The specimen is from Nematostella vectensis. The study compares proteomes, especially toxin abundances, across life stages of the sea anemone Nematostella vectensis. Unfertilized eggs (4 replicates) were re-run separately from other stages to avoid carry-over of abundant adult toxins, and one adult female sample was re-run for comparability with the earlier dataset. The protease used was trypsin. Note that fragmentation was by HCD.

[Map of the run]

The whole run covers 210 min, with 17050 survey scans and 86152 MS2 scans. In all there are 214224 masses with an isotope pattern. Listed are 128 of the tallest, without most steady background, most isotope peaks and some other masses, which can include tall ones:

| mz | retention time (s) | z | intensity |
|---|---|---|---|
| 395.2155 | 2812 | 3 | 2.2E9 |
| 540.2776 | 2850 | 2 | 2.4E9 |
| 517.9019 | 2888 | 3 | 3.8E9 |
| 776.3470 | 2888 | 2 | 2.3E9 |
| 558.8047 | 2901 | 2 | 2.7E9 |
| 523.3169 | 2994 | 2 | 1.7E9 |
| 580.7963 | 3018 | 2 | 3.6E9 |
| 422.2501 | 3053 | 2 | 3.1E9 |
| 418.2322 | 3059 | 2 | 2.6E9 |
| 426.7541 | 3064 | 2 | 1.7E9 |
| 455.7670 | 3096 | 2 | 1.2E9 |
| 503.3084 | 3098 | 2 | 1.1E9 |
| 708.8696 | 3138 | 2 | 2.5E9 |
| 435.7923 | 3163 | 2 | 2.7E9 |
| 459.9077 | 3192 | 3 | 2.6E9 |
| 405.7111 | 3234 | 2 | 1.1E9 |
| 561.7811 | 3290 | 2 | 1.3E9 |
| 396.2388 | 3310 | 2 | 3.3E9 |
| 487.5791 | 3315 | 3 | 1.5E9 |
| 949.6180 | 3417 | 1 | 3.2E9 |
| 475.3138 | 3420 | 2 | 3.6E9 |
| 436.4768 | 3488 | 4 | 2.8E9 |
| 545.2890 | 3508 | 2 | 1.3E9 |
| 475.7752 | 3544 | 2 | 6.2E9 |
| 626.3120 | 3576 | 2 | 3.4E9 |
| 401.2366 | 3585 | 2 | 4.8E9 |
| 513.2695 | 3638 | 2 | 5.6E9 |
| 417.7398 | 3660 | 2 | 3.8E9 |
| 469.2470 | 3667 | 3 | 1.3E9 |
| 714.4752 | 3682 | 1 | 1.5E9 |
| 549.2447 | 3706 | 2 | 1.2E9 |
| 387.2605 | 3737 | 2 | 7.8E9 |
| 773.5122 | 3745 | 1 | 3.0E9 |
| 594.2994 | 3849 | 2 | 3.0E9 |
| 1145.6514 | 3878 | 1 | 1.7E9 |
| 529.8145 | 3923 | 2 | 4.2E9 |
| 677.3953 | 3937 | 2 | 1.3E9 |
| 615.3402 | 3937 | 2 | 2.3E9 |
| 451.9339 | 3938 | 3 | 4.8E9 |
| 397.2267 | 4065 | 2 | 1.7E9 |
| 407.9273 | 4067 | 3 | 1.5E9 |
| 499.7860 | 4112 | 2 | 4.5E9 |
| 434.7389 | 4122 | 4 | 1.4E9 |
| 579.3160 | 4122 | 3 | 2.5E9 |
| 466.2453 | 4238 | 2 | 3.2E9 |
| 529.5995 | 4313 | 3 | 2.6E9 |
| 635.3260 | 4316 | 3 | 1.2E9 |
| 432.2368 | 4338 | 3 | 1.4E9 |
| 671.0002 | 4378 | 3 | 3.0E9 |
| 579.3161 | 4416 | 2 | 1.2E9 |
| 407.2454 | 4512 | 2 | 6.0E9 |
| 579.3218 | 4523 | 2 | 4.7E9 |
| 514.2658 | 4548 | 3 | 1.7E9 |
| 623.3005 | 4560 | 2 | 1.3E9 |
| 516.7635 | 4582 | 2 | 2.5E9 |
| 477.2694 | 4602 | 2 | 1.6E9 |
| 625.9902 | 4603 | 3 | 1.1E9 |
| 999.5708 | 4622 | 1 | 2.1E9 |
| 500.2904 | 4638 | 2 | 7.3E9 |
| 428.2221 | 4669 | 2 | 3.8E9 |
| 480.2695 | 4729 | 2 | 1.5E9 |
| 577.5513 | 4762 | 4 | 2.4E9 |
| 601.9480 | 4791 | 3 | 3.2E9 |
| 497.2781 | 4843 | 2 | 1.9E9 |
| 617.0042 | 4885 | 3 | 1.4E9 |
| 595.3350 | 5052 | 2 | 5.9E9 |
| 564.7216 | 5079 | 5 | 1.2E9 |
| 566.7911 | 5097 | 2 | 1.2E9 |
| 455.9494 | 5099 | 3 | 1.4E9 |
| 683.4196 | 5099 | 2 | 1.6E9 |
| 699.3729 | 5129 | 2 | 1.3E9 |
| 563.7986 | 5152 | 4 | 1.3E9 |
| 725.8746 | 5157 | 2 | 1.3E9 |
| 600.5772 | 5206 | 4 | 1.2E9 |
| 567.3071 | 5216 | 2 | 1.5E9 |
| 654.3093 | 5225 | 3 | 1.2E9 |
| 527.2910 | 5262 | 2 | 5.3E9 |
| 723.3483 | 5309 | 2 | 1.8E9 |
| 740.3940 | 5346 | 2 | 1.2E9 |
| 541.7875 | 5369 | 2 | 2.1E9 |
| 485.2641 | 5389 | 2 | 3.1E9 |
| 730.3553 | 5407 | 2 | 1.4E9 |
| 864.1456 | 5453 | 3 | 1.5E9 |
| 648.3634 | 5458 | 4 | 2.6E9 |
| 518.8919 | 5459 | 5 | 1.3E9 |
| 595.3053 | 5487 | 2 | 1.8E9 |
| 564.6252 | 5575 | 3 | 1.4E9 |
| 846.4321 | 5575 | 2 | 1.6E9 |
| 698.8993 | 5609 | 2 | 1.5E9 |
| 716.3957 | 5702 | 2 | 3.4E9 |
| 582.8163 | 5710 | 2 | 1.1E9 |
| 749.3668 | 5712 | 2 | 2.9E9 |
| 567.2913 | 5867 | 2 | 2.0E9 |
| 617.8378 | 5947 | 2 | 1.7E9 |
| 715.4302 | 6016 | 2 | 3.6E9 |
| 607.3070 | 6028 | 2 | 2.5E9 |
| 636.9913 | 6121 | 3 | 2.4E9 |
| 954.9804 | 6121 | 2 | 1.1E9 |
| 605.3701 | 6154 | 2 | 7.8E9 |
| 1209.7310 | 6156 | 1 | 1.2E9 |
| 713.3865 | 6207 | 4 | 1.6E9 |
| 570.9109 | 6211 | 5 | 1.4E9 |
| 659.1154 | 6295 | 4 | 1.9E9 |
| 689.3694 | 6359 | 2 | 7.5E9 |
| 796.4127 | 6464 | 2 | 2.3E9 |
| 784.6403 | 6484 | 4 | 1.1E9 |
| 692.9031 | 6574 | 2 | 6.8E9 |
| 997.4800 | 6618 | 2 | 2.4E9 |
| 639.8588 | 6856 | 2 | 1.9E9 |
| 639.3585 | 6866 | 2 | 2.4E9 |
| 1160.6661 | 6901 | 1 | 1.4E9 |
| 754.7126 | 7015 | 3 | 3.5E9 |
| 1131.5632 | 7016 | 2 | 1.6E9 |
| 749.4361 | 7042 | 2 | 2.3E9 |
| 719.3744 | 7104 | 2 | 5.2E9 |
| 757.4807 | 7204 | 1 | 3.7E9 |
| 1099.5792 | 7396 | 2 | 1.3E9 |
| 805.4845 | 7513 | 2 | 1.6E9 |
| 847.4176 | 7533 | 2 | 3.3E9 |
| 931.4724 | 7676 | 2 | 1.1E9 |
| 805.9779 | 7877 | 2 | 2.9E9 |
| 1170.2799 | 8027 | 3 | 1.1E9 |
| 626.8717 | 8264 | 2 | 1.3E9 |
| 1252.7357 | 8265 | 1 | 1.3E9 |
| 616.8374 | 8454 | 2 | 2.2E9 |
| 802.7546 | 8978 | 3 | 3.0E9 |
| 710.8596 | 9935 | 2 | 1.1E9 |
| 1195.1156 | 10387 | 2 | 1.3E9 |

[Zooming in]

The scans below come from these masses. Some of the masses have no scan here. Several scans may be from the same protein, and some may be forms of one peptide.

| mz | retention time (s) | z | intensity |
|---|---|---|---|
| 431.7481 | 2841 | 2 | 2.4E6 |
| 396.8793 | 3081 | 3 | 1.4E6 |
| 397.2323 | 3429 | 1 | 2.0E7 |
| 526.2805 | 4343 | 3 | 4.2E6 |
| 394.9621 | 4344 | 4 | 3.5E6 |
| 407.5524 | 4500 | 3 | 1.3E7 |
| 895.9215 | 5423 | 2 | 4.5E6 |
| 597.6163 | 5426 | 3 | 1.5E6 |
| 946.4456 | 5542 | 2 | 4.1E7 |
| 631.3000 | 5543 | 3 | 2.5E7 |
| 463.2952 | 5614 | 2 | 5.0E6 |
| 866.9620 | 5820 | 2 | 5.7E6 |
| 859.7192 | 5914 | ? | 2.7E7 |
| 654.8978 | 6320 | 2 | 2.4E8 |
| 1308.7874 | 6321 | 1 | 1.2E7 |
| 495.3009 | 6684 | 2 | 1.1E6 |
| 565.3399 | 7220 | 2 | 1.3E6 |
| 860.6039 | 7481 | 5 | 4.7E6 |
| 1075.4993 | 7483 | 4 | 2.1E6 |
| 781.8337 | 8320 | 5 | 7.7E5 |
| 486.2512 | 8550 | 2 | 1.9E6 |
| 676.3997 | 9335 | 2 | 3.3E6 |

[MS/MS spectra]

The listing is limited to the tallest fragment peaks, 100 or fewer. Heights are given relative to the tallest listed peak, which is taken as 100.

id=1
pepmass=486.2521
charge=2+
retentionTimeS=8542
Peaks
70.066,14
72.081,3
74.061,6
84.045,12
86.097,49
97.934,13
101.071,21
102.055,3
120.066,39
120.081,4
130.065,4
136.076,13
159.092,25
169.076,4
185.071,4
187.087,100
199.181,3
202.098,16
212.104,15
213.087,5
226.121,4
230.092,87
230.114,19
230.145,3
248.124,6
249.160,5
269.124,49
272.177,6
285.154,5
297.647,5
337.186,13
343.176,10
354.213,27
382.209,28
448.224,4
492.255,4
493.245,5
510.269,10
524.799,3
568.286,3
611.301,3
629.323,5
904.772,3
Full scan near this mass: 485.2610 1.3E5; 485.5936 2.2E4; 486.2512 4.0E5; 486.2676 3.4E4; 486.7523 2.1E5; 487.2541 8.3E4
Matched peaks: [(120.07, "y1"), (248.12, "y2"), (629.32, "y6"), (230.09, "b1"), (343.18, "b2"), (611.30, "b5"), (102.06, "y1-H2O"), (230.11, "y2-H2O"), (202.10, "a1"), (212.10, "int. PN"), (269.12, "int. PNG"), (285.15, "int. NGI"), (382.21, "int. LPNG"), (510.27, "int. PNGIQ"), (70.07, "P immonium"), (74.06, "T immonium"), (84.05, "Q-NH3 immonium"), (86.10, "L/I immonium"), (101.07, "Q immonium"), (159.09, "W immonium")]
Top candidate: (+43.01)-WLPNGIQT
Certainty: very likely, 90%
Could also be: none

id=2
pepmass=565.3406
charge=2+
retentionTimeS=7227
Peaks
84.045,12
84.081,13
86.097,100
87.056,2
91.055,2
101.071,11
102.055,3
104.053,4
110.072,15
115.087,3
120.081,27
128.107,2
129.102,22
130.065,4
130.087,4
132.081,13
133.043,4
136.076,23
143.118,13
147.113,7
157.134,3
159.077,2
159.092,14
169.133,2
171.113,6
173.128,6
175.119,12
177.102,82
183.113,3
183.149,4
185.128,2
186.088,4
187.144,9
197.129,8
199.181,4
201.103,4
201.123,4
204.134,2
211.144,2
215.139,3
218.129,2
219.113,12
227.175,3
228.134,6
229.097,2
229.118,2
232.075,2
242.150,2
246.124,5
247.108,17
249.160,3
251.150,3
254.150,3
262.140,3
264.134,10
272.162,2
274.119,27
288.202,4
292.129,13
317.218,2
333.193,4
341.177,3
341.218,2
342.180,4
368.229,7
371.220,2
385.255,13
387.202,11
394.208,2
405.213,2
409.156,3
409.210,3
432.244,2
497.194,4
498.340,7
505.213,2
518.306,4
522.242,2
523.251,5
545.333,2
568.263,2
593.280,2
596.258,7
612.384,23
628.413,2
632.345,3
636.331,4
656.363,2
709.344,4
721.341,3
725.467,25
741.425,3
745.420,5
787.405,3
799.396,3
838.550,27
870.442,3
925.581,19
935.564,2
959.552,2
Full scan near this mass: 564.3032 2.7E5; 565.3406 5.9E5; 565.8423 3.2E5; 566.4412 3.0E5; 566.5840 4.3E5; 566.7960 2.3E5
Matched peaks: [(175.12, "y1"), (288.20, "y2"), (385.26, "y3"), (498.34, "y4"), (612.38, "y5"), (725.47, "y6"), (838.55, "y7"), (925.58, "y8"), (292.13, "b2"), (405.21, "b3"), (632.35, "b5"), (745.42, "b6"), (368.23, "y3-NH3"), (274.12, "b2-H2O"), (387.20, "b3-H2O"), (177.10, "a1"), (264.13, "a2"), (173.13, "int. SL-CO"), (183.11, "int. SL-H2O"), (183.15, "int. LP-CO"), (199.18, "int. LL-CO"), (201.12, "int. SL"), (211.14, "int. LP"), (227.18, "int. LL"), (228.13, "int. LN"), (341.22, "int. LLN"), (86.10, "L/I immonium"), (87.06, "N immonium"), (120.08, "F immonium")]
Top candidate: (+57.02)-FSLLNLPLR
Certainty: very likely, 85%
Could also be: none

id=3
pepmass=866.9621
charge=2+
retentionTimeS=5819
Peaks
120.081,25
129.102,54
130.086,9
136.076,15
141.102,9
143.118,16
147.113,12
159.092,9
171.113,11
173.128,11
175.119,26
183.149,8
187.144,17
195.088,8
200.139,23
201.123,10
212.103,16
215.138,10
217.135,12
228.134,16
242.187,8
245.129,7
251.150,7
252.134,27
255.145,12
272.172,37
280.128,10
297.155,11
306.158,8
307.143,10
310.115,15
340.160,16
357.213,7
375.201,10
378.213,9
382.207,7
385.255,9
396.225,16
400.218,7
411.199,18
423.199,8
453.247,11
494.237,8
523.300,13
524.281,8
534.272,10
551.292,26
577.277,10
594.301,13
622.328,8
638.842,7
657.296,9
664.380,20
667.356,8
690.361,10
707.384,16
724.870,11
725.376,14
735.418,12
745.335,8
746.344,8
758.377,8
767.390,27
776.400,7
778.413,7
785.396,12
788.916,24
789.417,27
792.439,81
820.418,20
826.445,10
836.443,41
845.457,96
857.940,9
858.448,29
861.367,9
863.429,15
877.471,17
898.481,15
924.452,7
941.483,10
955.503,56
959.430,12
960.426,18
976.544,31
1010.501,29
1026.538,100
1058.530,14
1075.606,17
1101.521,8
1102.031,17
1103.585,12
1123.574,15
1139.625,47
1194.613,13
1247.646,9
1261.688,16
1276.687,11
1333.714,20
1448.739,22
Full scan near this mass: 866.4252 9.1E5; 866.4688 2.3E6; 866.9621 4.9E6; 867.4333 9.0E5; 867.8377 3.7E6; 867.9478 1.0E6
Matched peaks: [(175.12, "y1"), (272.17, "y2"), (385.26, "y3"), (792.44, "y6"), (955.50, "y7"), (1026.54, "y8"), (1139.63, "y9"), (1276.69, "y10"), (638.84, "y10^2"), (1333.71, "y11"), (667.36, "y11^2"), (1448.74, "y12"), (724.87, "y12^2"), (788.92, "y13^2"), (400.22, "b3"), (594.30, "b5"), (707.38, "b6"), (778.41, "b7"), (941.48, "b8"), (255.15, "y2-NH3"), (382.21, "b3-H2O"), (577.28, "b5-NH3"), (690.36, "b6-NH3"), (924.45, "b8-NH3"), (129.10, "a1"), (858.45, "parent-NH3^2"), (310.12, "int. DGH"), (423.20, "int. DGHL"), (120.08, "F immonium"), (136.08, "Y immonium"), (725.38, "y12^2 M+1"), (789.42, "y13^2 M+1")]
Top candidate: (+43.01)-LKDGHLAYPYFIPR
Certainty: very likely, 90%
Could also be: none

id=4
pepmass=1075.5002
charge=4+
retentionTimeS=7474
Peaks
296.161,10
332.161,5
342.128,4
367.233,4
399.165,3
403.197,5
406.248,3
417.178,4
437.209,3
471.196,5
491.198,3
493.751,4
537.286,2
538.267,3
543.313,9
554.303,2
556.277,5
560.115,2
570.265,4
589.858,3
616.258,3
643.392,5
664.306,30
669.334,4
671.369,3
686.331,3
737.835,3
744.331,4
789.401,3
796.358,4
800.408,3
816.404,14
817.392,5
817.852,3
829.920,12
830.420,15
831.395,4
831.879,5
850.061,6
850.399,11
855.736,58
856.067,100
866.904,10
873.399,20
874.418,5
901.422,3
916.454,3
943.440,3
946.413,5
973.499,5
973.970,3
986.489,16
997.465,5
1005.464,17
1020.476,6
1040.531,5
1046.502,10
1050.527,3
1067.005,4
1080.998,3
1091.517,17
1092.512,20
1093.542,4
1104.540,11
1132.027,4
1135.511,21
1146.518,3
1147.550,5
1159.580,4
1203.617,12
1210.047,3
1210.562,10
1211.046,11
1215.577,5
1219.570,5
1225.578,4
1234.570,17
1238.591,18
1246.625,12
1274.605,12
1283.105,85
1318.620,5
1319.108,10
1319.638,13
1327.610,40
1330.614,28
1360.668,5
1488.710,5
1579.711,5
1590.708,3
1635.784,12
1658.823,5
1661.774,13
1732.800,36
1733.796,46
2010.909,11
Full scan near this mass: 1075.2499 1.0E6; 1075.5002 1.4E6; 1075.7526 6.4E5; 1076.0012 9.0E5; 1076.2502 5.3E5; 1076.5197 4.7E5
Matched peaks: [(406.25, "y3"), (543.31, "y4"), (671.37, "y5"), (800.41, "y6"), (986.49, "y7"), (493.75, "y7^2"), (1327.61, "y10"), (664.31, "y10^2"), (737.84, "y11^2"), (1005.46, "y16^2"), (1135.51, "y18^2"), (1234.57, "y20^2"), (1283.11, "y21^2"), (855.74, "y21^3"), (1318.62, "y22^2"), (1146.52, "y29^3"), (997.47, "b9"), (1215.58, "b11"), (1330.61, "b12"), (1590.71, "b14"), (1661.77, "b15"), (831.40, "b15^2"), (1732.80, "b16"), (866.90, "b16^2"), (1274.61, "b23^2"), (1225.58, "y20-H2O^2"), (744.33, "b7-NH3"), (2010.91, "b19-NH3"), (296.16, "int. PPT"), (332.16, "int. PYA"), (342.13, "int. PED"), (403.20, "int. PYAA"), (471.20, "int. HAFD"), (556.28, "int. PPTPY"), (856.07, "y21^3 M+1"), (1733.80, "b16 M+1")]
Top candidate: GNDEVFVVHAFDPYAAPPTPYPYGFAFPEDWEQHMKK via the M+2 peak
Certainty: near certain, 99%
Could also be: none

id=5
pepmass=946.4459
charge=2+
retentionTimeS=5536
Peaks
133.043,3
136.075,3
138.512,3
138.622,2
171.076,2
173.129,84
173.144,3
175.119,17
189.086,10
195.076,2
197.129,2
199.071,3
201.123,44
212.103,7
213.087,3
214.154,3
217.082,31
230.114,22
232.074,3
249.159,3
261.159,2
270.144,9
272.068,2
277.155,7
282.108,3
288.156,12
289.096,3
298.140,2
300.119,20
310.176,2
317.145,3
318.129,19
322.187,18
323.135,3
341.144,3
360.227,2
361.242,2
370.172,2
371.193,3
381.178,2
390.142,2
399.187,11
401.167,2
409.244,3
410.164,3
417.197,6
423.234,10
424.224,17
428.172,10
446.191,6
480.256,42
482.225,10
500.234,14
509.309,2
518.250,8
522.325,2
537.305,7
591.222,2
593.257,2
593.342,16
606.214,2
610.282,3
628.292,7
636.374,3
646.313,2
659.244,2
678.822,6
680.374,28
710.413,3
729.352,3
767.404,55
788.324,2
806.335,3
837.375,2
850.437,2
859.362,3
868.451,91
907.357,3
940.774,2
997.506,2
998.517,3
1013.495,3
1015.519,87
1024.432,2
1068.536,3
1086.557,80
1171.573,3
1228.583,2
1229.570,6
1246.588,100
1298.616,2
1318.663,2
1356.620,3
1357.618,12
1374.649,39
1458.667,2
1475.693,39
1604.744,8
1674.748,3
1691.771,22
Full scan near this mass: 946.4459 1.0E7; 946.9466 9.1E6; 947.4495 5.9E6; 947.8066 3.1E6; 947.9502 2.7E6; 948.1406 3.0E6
Matched peaks: [(175.12, "y1"), (322.19, "y2"), (423.23, "y3"), (480.26, "y4"), (593.34, "y5"), (680.37, "y6"), (767.40, "y7"), (868.45, "y8"), (1015.52, "y9"), (1086.56, "y10"), (1246.59, "y11"), (1374.65, "y12"), (1475.69, "y13"), (1604.74, "y14"), (1691.77, "y15"), (201.12, "b2"), (288.16, "b3"), (417.20, "b4"), (518.25, "b5"), (806.34, "b7"), (1024.43, "b9"), (850.44, "y8-H2O"), (997.51, "y9-H2O"), (1228.58, "y11-H2O"), (1229.57, "y11-NH3"), (1357.62, "y12-NH3"), (678.82, "y12-H2O^2"), (1458.67, "y13-NH3"), (729.35, "y13-H2O^2"), (1674.75, "y15-NH3"), (837.38, "y15-H2O^2"), (270.14, "b3-H2O"), (399.19, "b4-H2O"), (500.23, "b5-H2O"), (628.29, "b6-H2O"), (788.32, "b7-H2O"), (859.36, "b8-H2O"), (173.13, "a2"), (171.08, "int. TS-H2O"), (189.09, "int. TS"), (199.07, "int. SE-H2O"), (212.10, "int. TQ-H2O"), (217.08, "int. SE"), (230.11, "int. TQ"), (232.07, "int. C(+57.02)A"), (289.10, "int. QC(+57.02)"), (300.12, "int. SET-H2O"), (318.13, "int. SET"), (390.14, "int. TQC(+57.02)"), (446.19, "int. SETQ"), (133.04, "C(cam) immonium"), (998.52, "y9-H2O M+1")]
Top candidate: TVSETQC(+57.02)AFTSSLGTFR
Certainty: near certain, 99%
Could also be: none

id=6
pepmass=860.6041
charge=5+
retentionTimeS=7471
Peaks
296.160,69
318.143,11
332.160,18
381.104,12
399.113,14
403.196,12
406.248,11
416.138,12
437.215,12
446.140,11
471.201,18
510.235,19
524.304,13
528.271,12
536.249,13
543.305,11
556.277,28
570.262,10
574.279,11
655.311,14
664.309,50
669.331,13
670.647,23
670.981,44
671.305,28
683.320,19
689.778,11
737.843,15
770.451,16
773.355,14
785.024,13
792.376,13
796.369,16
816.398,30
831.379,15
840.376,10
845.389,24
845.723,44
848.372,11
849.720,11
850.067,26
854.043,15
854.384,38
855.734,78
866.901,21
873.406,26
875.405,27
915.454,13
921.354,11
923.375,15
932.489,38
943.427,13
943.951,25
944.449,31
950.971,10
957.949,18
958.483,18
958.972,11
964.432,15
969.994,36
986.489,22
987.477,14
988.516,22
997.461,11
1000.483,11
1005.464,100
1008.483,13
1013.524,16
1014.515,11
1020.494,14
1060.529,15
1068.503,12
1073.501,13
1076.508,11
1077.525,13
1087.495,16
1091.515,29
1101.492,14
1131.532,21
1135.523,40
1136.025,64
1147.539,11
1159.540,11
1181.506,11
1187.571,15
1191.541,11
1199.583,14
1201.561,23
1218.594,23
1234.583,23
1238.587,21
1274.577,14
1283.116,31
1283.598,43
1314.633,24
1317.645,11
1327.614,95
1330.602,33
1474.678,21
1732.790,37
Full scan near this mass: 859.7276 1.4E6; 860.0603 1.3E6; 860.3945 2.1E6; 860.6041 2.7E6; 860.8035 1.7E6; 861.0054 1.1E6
Matched peaks: [(406.25, "y3"), (543.31, "y4"), (986.49, "y7"), (1327.61, "y10"), (664.31, "y10^2"), (1474.68, "y11"), (737.84, "y11^2"), (773.36, "y12^2"), (875.41, "y14^2"), (1005.46, "y16^2"), (670.65, "y16^3"), (1135.52, "y18^2"), (1234.58, "y20^2"), (1283.12, "y21^2"), (855.73, "y21^3"), (416.14, "b4"), (997.46, "b9"), (1068.50, "b10"), (1330.60, "b12"), (831.38, "b15^2"), (1732.79, "b16"), (866.90, "b16^2"), (1274.58, "b23^2"), (655.31, "y10-H2O^2"), (399.11, "b4-NH3"), (1136.03, "b21-NH3^2"), (296.16, "int. PPT"), (318.14, "int. PYG"), (332.16, "int. PYA"), (403.20, "int. PYAA"), (471.20, "int. HAFD"), (536.25, "int. PYGFA"), (556.28, "int. PPTPY"), (683.32, "int. PYGFAF"), (670.98, "y16^3 M+1")]
Top candidate: GNDEVFVVHAFDPYAAPPTPYPYGFAFPEDWEQHMKK via the M+2 peak
Certainty: very likely, 90%
Could also be: none

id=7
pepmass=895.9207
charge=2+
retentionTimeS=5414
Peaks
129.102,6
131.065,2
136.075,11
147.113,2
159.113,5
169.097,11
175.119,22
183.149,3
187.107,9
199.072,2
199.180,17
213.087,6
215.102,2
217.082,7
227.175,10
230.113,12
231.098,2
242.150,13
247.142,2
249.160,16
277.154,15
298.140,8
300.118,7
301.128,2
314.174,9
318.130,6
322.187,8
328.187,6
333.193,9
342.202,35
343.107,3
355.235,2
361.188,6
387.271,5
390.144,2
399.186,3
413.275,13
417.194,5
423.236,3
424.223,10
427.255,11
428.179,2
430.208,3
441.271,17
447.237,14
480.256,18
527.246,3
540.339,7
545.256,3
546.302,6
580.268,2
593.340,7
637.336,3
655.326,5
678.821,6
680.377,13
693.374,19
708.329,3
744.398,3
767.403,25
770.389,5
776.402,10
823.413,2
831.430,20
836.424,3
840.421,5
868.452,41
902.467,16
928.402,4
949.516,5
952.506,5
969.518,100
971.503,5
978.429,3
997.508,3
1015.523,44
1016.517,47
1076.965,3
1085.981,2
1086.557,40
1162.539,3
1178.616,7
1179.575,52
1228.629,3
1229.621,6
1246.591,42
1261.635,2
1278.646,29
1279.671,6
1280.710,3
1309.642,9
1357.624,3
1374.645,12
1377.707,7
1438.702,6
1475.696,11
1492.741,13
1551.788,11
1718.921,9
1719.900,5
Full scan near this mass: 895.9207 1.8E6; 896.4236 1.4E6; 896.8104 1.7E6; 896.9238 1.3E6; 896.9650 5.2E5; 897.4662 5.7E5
Compared with scan 5, the neutral mass is about 101.05 Da lighter. The peaks in common include that scan's y6, y7, y8, y9, y10, y11, y12 and y13. Shifted by that mass: that scan's b3 to 187.11 (b2 here), b5 to 417.19 (b4 here).
Matched peaks: [(175.12, "y1"), (322.19, "y2"), (423.24, "y3"), (480.26, "y4"), (593.34, "y5"), (680.38, "y6"), (767.40, "y7"), (868.45, "y8"), (1015.52, "y9"), (1086.56, "y10"), (1246.59, "y11"), (1374.65, "y12"), (1475.70, "y13"), (187.11, "b2"), (417.19, "b4"), (545.26, "b5"), (997.51, "y9-H2O"), (1357.62, "y12-NH3"), (678.82, "y12-H2O^2"), (169.10, "b2-H2O"), (298.14, "b3-H2O"), (399.19, "b4-H2O"), (527.25, "b5-H2O"), (159.11, "a2"), (300.12, "int. SET-H2O"), (318.13, "int. SET"), (390.14, "int. TQC(+57.02)")]
Top candidate: VSETQC(+57.02)AFTSSLGTFR
Certainty: near certain, 99%
Could also be: none

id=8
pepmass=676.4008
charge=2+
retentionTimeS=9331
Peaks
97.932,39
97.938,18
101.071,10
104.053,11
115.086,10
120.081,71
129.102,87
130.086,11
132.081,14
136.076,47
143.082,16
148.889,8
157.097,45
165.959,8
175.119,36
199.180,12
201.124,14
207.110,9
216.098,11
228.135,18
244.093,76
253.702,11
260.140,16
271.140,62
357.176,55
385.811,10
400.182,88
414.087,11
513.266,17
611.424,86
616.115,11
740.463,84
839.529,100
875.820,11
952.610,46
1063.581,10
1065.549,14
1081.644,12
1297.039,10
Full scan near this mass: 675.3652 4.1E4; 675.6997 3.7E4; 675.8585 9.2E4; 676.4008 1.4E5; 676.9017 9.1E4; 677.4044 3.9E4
Matched peaks: [(175.12, "y1"), (611.42, "y5"), (740.46, "y6"), (839.53, "y7"), (952.61, "y8"), (1081.64, "y9"), (157.10, "b1"), (271.14, "b2"), (400.18, "b3"), (513.27, "b4"), (129.10, "a1"), (216.10, "int. NE-CO"), (244.09, "int. NE"), (357.18, "int. NEL")]
Top candidate: (+43.01)-LNELVEPLLIR
Certainty: very likely, 90%
Could also be: none

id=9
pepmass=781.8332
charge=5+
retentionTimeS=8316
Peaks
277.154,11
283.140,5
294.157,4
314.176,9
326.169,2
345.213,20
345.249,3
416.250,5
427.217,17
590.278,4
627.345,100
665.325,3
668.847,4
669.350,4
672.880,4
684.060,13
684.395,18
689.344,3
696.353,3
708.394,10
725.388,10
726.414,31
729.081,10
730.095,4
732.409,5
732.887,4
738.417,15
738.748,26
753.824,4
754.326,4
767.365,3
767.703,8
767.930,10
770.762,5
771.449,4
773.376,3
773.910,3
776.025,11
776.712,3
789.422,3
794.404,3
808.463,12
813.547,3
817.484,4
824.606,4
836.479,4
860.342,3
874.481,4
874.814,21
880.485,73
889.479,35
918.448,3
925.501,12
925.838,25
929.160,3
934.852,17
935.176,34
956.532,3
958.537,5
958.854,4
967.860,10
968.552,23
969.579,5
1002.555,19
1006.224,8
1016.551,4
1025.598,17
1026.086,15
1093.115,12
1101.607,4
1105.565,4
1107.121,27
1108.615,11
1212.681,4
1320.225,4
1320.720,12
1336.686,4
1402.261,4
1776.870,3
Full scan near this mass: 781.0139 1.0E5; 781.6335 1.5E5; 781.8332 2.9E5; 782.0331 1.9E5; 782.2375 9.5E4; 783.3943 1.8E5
Matched peaks: [(345.21, "y3"), (416.25, "y4"), (627.35, "y6"), (314.18, "y6^2"), (726.41, "y7"), (889.48, "y8"), (1002.56, "y9"), (817.48, "b7"), (968.55, "b17^2"), (1025.60, "b18^2"), (684.06, "b18^3"), (1107.12, "b19^2"), (738.42, "b19^3"), (770.76, "b20^3"), (808.46, "b21^3"), (1320.23, "b23^2"), (880.49, "b23^3"), (934.85, "b24^3"), (967.86, "b25^3"), (708.39, "y7-H2O"), (277.15, "int. LY"), (283.14, "int. PNA"), (427.22, "int. PLTD"), (590.28, "int. PLTDY"), (689.34, "int. PLTDYV"), (684.40, "b18^3 M+1"), (738.75, "b19^3 M+1"), (1320.72, "b23^2 M+1")]
Top candidate: SIISRFLWIVVGRHTAVNYPLTDYVLYVPNAPTK via the M+2 peak
Certainty: very likely, 85%
Could also be: none

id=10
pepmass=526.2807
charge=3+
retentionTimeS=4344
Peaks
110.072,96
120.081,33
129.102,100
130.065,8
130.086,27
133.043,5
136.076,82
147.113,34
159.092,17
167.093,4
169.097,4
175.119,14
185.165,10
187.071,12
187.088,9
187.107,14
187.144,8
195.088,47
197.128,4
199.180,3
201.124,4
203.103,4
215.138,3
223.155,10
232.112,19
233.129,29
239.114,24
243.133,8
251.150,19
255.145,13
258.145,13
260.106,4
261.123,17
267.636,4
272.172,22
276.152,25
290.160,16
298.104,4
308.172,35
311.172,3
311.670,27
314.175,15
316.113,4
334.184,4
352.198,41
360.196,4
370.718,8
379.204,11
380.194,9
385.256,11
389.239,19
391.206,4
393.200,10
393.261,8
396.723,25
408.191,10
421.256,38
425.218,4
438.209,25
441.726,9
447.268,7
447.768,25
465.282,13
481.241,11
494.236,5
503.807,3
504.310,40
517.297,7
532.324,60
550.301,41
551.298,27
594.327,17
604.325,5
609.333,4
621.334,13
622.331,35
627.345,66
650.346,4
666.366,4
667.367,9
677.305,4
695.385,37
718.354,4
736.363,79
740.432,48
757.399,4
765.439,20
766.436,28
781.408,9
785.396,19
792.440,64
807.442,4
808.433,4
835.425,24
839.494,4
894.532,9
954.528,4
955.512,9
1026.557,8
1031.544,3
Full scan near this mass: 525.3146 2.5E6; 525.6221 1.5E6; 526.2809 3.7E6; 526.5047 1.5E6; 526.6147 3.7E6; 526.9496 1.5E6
Against scan 3, the neutral mass is about 156.09 Da lighter. Recurring here: scan 3's y1, y2, y3, y6, y7 and y11^2. Shifted by that mass: scan 3's b5 to 438.21 (b4 here), b6 to 551.30 (b5 here), b7 to 622.33 (b6 here), b8 to 785.40 (b7 here).
Matched peaks: [(175.12, "y1"), (272.17, "y2"), (385.26, "y3"), (532.32, "y4"), (695.39, "y5"), (792.44, "y6"), (396.72, "y6^2"), (955.51, "y7"), (667.37, "y11^2"), (438.21, "b4"), (551.30, "b5"), (276.15, "b5^2"), (622.33, "b6"), (311.67, "b6^2"), (785.40, "b7"), (393.20, "b7^2"), (441.73, "b8^2"), (255.15, "y2-NH3"), (267.64, "b5-NH3^2"), (604.33, "b6-H2O"), (757.40, "a7"), (308.17, "int. GHL"), (408.19, "int. PYF"), (110.07, "H immonium"), (120.08, "F immonium"), (136.08, "Y immonium")]
Top candidate: KDGHLAYPYFIPR
Certainty: near certain, 99%
Could also be: none

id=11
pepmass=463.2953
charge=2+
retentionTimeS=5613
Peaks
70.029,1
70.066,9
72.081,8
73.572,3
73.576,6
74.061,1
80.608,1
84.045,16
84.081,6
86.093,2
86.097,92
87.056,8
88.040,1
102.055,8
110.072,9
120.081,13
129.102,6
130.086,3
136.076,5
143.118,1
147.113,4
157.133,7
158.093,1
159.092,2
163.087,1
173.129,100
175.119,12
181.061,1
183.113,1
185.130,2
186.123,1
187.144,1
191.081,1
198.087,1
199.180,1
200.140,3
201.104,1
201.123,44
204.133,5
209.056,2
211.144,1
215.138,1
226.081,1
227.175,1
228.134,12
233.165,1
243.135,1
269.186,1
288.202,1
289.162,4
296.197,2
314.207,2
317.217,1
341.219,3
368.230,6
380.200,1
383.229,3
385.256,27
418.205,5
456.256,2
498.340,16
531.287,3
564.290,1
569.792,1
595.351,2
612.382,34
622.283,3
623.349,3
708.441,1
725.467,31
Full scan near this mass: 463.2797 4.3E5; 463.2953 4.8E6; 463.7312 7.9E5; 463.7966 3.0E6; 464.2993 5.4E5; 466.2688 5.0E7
Against scan 2, this peptide measures about 204.09 Da lighter. The peaks in common include that scan's y1, y2, y3, y4, y5 and y6. Shifted by that mass: that scan's b3 to 201.12 (b2 here).
Matched peaks: [(175.12, "y1"), (288.20, "y2"), (385.26, "y3"), (498.34, "y4"), (612.38, "y5"), (725.47, "y6"), (201.12, "b2"), (314.21, "b3"), (158.09, "y1-NH3"), (368.23, "y3-NH3"), (595.35, "y5-NH3"), (708.44, "y6-NH3"), (183.11, "b2-H2O"), (296.20, "b3-H2O"), (173.13, "a2"), (199.18, "int. LL-CO"), (200.14, "int. LN-CO"), (211.14, "int. LP"), (227.18, "int. LL"), (228.13, "int. LN"), (341.22, "int. LLN"), (70.07, "P immonium"), (86.10, "L/I immonium"), (87.06, "N immonium")]
Top candidate: SLLNLPLR
Certainty: near certain, 99%
Could also be: none

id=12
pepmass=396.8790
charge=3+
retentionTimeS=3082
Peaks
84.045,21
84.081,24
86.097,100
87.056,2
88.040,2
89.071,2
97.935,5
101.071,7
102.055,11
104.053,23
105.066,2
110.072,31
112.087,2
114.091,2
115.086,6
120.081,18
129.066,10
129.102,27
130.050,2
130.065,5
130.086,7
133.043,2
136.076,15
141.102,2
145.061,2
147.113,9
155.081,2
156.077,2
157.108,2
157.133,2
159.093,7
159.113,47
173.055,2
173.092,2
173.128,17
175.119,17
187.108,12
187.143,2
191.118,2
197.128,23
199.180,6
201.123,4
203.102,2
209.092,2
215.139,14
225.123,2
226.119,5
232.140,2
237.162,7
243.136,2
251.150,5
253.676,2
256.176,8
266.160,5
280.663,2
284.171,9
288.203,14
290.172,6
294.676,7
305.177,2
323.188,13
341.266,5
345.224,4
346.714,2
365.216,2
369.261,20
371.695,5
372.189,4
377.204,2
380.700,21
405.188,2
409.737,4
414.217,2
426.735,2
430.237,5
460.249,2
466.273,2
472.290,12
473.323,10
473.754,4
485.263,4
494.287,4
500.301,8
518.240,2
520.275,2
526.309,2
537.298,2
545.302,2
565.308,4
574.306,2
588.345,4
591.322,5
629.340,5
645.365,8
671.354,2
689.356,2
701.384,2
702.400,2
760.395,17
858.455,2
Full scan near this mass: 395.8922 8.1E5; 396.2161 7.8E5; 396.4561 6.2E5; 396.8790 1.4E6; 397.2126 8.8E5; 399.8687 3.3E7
Matched peaks: [(175.12, "y1"), (288.20, "y2"), (473.32, "y4"), (237.16, "y4^2"), (588.35, "y5"), (294.68, "y5^2"), (645.37, "y6"), (323.19, "y6^2"), (760.40, "y7"), (380.70, "y7^2"), (430.24, "y8^2"), (473.75, "y9^2"), (243.14, "b2"), (157.11, "y1-H2O"), (371.70, "y7-H2O^2"), (372.19, "y7-NH3^2"), (225.12, "b2-H2O"), (102.06, "a1"), (215.14, "a2"), (84.05, "E-H2O immonium"), (84.08, "K-NH3 immonium"), (86.10, "L/I immonium"), (88.04, "D immonium"), (112.09, "R-NH3 immonium")]
Top candidate: EISVDGN(+0.98)GKIR
Certainty: near certain, 99%
Could also be: none

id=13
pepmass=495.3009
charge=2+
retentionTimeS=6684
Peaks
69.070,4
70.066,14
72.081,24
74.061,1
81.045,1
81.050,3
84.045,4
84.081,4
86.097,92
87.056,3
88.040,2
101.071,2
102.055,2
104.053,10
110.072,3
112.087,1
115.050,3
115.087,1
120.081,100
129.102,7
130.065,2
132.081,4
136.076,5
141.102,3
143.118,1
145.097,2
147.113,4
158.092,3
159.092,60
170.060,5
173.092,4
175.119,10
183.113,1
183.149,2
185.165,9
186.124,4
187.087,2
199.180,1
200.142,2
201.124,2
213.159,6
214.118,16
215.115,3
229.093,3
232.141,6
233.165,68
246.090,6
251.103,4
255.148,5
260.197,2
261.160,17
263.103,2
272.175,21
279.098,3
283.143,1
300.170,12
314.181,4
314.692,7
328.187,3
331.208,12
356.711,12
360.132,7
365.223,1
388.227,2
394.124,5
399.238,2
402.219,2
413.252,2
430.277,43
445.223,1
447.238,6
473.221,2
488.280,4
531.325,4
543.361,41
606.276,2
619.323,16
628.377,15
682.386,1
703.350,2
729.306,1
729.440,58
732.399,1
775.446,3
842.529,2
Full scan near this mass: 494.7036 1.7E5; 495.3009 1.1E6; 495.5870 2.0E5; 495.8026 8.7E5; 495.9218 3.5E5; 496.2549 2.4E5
Matched peaks: [(175.12, "y1"), (232.14, "y2"), (331.21, "y3"), (430.28, "y4"), (543.36, "y5"), (729.44, "y6"), (365.22, "y6^2"), (842.53, "y7"), (261.16, "b2"), (447.24, "b3"), (158.09, "y1-NH3"), (215.12, "y2-NH3"), (314.18, "y3-NH3"), (413.25, "y4-NH3"), (356.71, "y6-NH3^2"), (233.17, "a2"), (185.17, "int. IV-CO"), (213.16, "int. IV"), (272.18, "int. LW-CO"), (300.17, "int. LW"), (399.24, "int. WIV"), (72.08, "V immonium"), (86.10, "L/I immonium"), (112.09, "R-NH3 immonium"), (120.08, "F immonium"), (159.09, "W immonium")]
Top candidate: FLWIVVGR
Certainty: near certain, 99%
Could also be: none

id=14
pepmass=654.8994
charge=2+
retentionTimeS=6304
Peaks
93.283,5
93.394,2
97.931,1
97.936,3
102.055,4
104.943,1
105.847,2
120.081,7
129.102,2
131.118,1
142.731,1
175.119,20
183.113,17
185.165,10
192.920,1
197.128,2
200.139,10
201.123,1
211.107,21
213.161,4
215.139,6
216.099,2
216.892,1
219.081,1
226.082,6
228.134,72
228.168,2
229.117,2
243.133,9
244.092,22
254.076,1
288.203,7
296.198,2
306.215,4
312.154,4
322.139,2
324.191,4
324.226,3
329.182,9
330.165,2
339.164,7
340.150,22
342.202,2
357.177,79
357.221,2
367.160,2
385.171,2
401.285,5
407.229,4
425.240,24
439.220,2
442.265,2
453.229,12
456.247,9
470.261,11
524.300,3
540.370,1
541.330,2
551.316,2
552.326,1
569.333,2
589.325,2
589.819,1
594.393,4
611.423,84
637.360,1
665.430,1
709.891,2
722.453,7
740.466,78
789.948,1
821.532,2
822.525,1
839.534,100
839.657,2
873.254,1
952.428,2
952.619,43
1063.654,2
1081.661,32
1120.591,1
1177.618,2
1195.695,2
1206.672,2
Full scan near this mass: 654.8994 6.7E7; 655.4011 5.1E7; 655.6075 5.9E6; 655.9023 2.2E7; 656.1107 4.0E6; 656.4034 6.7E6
Compared with scan 8, the neutral mass is about 43.00 Da lighter. The peaks in common include scan 8's y1, y5, y6, y7, y8 and y9. Shifted by that mass: that scan's b2 to 228.13, b3 to 357.18, b4 to 470.26.
Matched peaks: [(175.12, "y1"), (288.20, "y2"), (401.29, "y3"), (611.42, "y5"), (306.22, "y5^2"), (740.47, "y6"), (839.53, "y7"), (952.62, "y8"), (1081.66, "y9"), (541.33, "y9^2"), (1195.70, "y10"), (228.13, "b2"), (357.18, "b3"), (470.26, "b4"), (569.33, "b5"), (594.39, "y5-NH3"), (722.45, "y6-H2O"), (821.53, "y7-H2O"), (1063.65, "y9-H2O"), (211.11, "b2-NH3"), (339.16, "b3-H2O"), (340.15, "b3-NH3"), (551.32, "b5-H2O"), (200.14, "a2"), (329.18, "a3"), (442.27, "a4"), (185.17, "int. LV-CO"), (201.12, "int. VE-CO"), (213.16, "int. LV"), (215.14, "int. EL-CO"), (216.10, "int. NE-CO"), (226.08, "int. NE-H2O"), (229.12, "int. VE"), (243.13, "int. EL"), (244.09, "int. NE"), (324.19, "int. ELV-H2O"), (324.23, "int. PLL"), (342.20, "int. ELV"), (456.25, "int. NELV"), (102.06, "E immonium")]
Top candidate: LNELVEPLLIR
Certainty: near certain, 99%
Could also be: none

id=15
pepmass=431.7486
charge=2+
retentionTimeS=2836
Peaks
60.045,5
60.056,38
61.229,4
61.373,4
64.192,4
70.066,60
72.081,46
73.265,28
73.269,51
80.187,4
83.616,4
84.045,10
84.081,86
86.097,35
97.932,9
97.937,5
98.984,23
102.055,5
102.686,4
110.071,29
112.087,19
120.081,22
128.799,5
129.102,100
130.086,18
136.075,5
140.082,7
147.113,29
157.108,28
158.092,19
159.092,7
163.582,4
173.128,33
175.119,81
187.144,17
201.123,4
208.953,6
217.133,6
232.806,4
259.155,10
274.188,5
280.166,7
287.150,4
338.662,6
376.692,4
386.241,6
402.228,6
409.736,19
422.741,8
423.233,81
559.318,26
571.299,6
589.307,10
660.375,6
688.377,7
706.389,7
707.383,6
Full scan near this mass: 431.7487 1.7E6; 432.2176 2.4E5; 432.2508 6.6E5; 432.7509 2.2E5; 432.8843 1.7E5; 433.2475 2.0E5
Matched peaks: [(175.12, "y1"), (274.19, "y2"), (559.32, "y5"), (280.17, "y5^2"), (706.39, "y6"), (589.31, "b5"), (688.38, "b6"), (157.11, "y1-H2O"), (158.09, "y1-NH3"), (287.15, "b2-NH3"), (571.30, "b5-H2O"), (422.74, "parent-H2O^2"), (423.23, "parent-NH3^2"), (60.05, "S immonium"), (70.07, "P immonium"), (72.08, "V immonium"), (112.09, "R-NH3 immonium"), (120.08, "F immonium")]
Top candidate: RFPTSVR
Certainty: toss-up, 45%
Could also be: none

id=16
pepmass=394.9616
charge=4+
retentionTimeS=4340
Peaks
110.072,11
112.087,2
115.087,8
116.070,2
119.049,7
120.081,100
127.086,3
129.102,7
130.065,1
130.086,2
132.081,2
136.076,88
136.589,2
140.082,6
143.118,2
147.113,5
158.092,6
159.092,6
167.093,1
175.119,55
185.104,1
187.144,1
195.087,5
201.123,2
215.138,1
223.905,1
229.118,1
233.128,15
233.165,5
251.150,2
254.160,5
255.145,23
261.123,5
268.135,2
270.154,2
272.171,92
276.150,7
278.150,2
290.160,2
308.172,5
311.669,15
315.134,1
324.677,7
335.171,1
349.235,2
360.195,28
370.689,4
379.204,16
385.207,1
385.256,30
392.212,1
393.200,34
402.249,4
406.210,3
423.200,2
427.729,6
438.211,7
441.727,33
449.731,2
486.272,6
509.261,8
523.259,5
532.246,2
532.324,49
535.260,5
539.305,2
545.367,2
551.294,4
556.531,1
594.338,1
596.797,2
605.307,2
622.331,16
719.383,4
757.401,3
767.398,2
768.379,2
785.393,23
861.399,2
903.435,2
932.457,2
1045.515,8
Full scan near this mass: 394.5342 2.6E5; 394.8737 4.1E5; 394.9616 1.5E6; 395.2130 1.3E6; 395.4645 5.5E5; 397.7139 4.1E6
Same neutral mass as scan 10, at another charge and at about the same time. The peaks in common include that scan's b6^2, b7, b7^2, b8^2, y1, y2, y3 and y4.
Matched peaks: [(175.12, "y1"), (272.17, "y2"), (136.59, "y2^2"), (385.26, "y3"), (532.32, "y4"), (438.21, "b4"), (551.29, "b5"), (276.15, "b5^2"), (622.33, "b6"), (311.67, "b6^2"), (785.39, "b7"), (393.20, "b7^2"), (441.73, "b8^2"), (1045.52, "b9"), (523.26, "b9^2"), (596.80, "b10^2"), (158.09, "y1-NH3"), (254.16, "y2-H2O"), (255.15, "y2-NH3"), (605.31, "b6-NH3"), (594.34, "a6"), (757.40, "a7"), (167.09, "int. GH-CO"), (195.09, "int. GH"), (233.13, "int. YP-CO"), (251.15, "int. HL"), (261.12, "int. YP"), (308.17, "int. GHL"), (423.20, "int. DGHL"), (110.07, "H immonium"), (112.09, "R-NH3 immonium"), (120.08, "F immonium"), (136.08, "Y immonium")]
Top candidate: KDGHLAYPYFIPR
Certainty: near certain, 99%
Could also be: none

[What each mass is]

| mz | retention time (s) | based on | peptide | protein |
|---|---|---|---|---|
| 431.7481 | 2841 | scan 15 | RFPTSVR (only a guess) | Lipoxygenase domain-containing protein (A7RVF3), if the peptide is right |
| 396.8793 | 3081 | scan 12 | EISVDGN(+0.98)GKIR | Lipoxygenase domain-containing protein (A7RVF3) |
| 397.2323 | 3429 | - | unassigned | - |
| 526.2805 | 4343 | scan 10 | KDGHLAYPYFIPR | Lipoxygenase domain-containing protein (A7RVF3) |
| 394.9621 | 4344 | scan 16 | KDGHLAYPYFIPR | Lipoxygenase domain-containing protein (A7RVF3) |
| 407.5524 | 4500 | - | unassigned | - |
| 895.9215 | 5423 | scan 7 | VSETQC(+57.02)AFTSSLGTFR | Lipoxygenase domain-containing protein (A7RVF3) |
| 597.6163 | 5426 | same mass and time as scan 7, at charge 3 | VSETQC(+57.02)AFTSSLGTFR | Lipoxygenase domain-containing protein (A7RVF3) |
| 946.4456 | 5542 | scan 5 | TVSETQC(+57.02)AFTSSLGTFR | Lipoxygenase domain-containing protein (A7RVF3) |
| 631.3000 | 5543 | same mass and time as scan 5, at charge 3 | TVSETQC(+57.02)AFTSSLGTFR | Lipoxygenase domain-containing protein (A7RVF3) |
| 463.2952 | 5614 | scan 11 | SLLNLPLR | Lipoxygenase domain-containing protein (A7RVF3) |
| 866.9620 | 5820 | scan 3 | (+43.01)-LKDGHLAYPYFIPR | Lipoxygenase domain-containing protein (A7RVF3) |
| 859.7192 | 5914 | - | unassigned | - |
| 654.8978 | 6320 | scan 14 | LNELVEPLLIR | Lipoxygenase domain-containing protein (A7RVF3) |
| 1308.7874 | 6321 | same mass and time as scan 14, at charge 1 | LNELVEPLLIR | Lipoxygenase domain-containing protein (A7RVF3) |
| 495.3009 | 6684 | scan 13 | FLWIVVGR | Lipoxygenase domain-containing protein (A7RVF3) |
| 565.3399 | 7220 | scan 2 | (+57.02)-FSLLNLPLR | Lipoxygenase domain-containing protein (A7RVF3) |
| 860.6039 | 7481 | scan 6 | GNDEVFVVHAFDPYAAPPTPYPYGFAFPEDWEQHMKK via the M+2 peak | UspA domain-containing protein (A7RUT2) |
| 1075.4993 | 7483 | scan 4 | GNDEVFVVHAFDPYAAPPTPYPYGFAFPEDWEQHMKK via the M+2 peak | UspA domain-containing protein (A7RUT2) |
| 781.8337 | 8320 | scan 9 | SIISRFLWIVVGRHTAVNYPLTDYVLYVPNAPTK via the M+2 peak | Lipoxygenase domain-containing protein (A7RVF3) |
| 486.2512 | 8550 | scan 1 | (+43.01)-WLPNGIQT | Lipoxygenase domain-containing protein (A7RVF3) |
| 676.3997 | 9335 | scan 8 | (+43.01)-LNELVEPLLIR | Lipoxygenase domain-containing protein (A7RVF3) |

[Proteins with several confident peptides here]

- Scans 1, 2, 3, 5, 7, 8, 9, 10, 11, 12, 13, 14 and 16: 11 peptides of Lipoxygenase domain-containing protein (NEMVEDRAFT_v1g202723, A7RVF3). These scans cover residues 148-158, 172-205, 217-242, 269-279 and 285-306 of its 306 residues. Scan 15 may belong here too.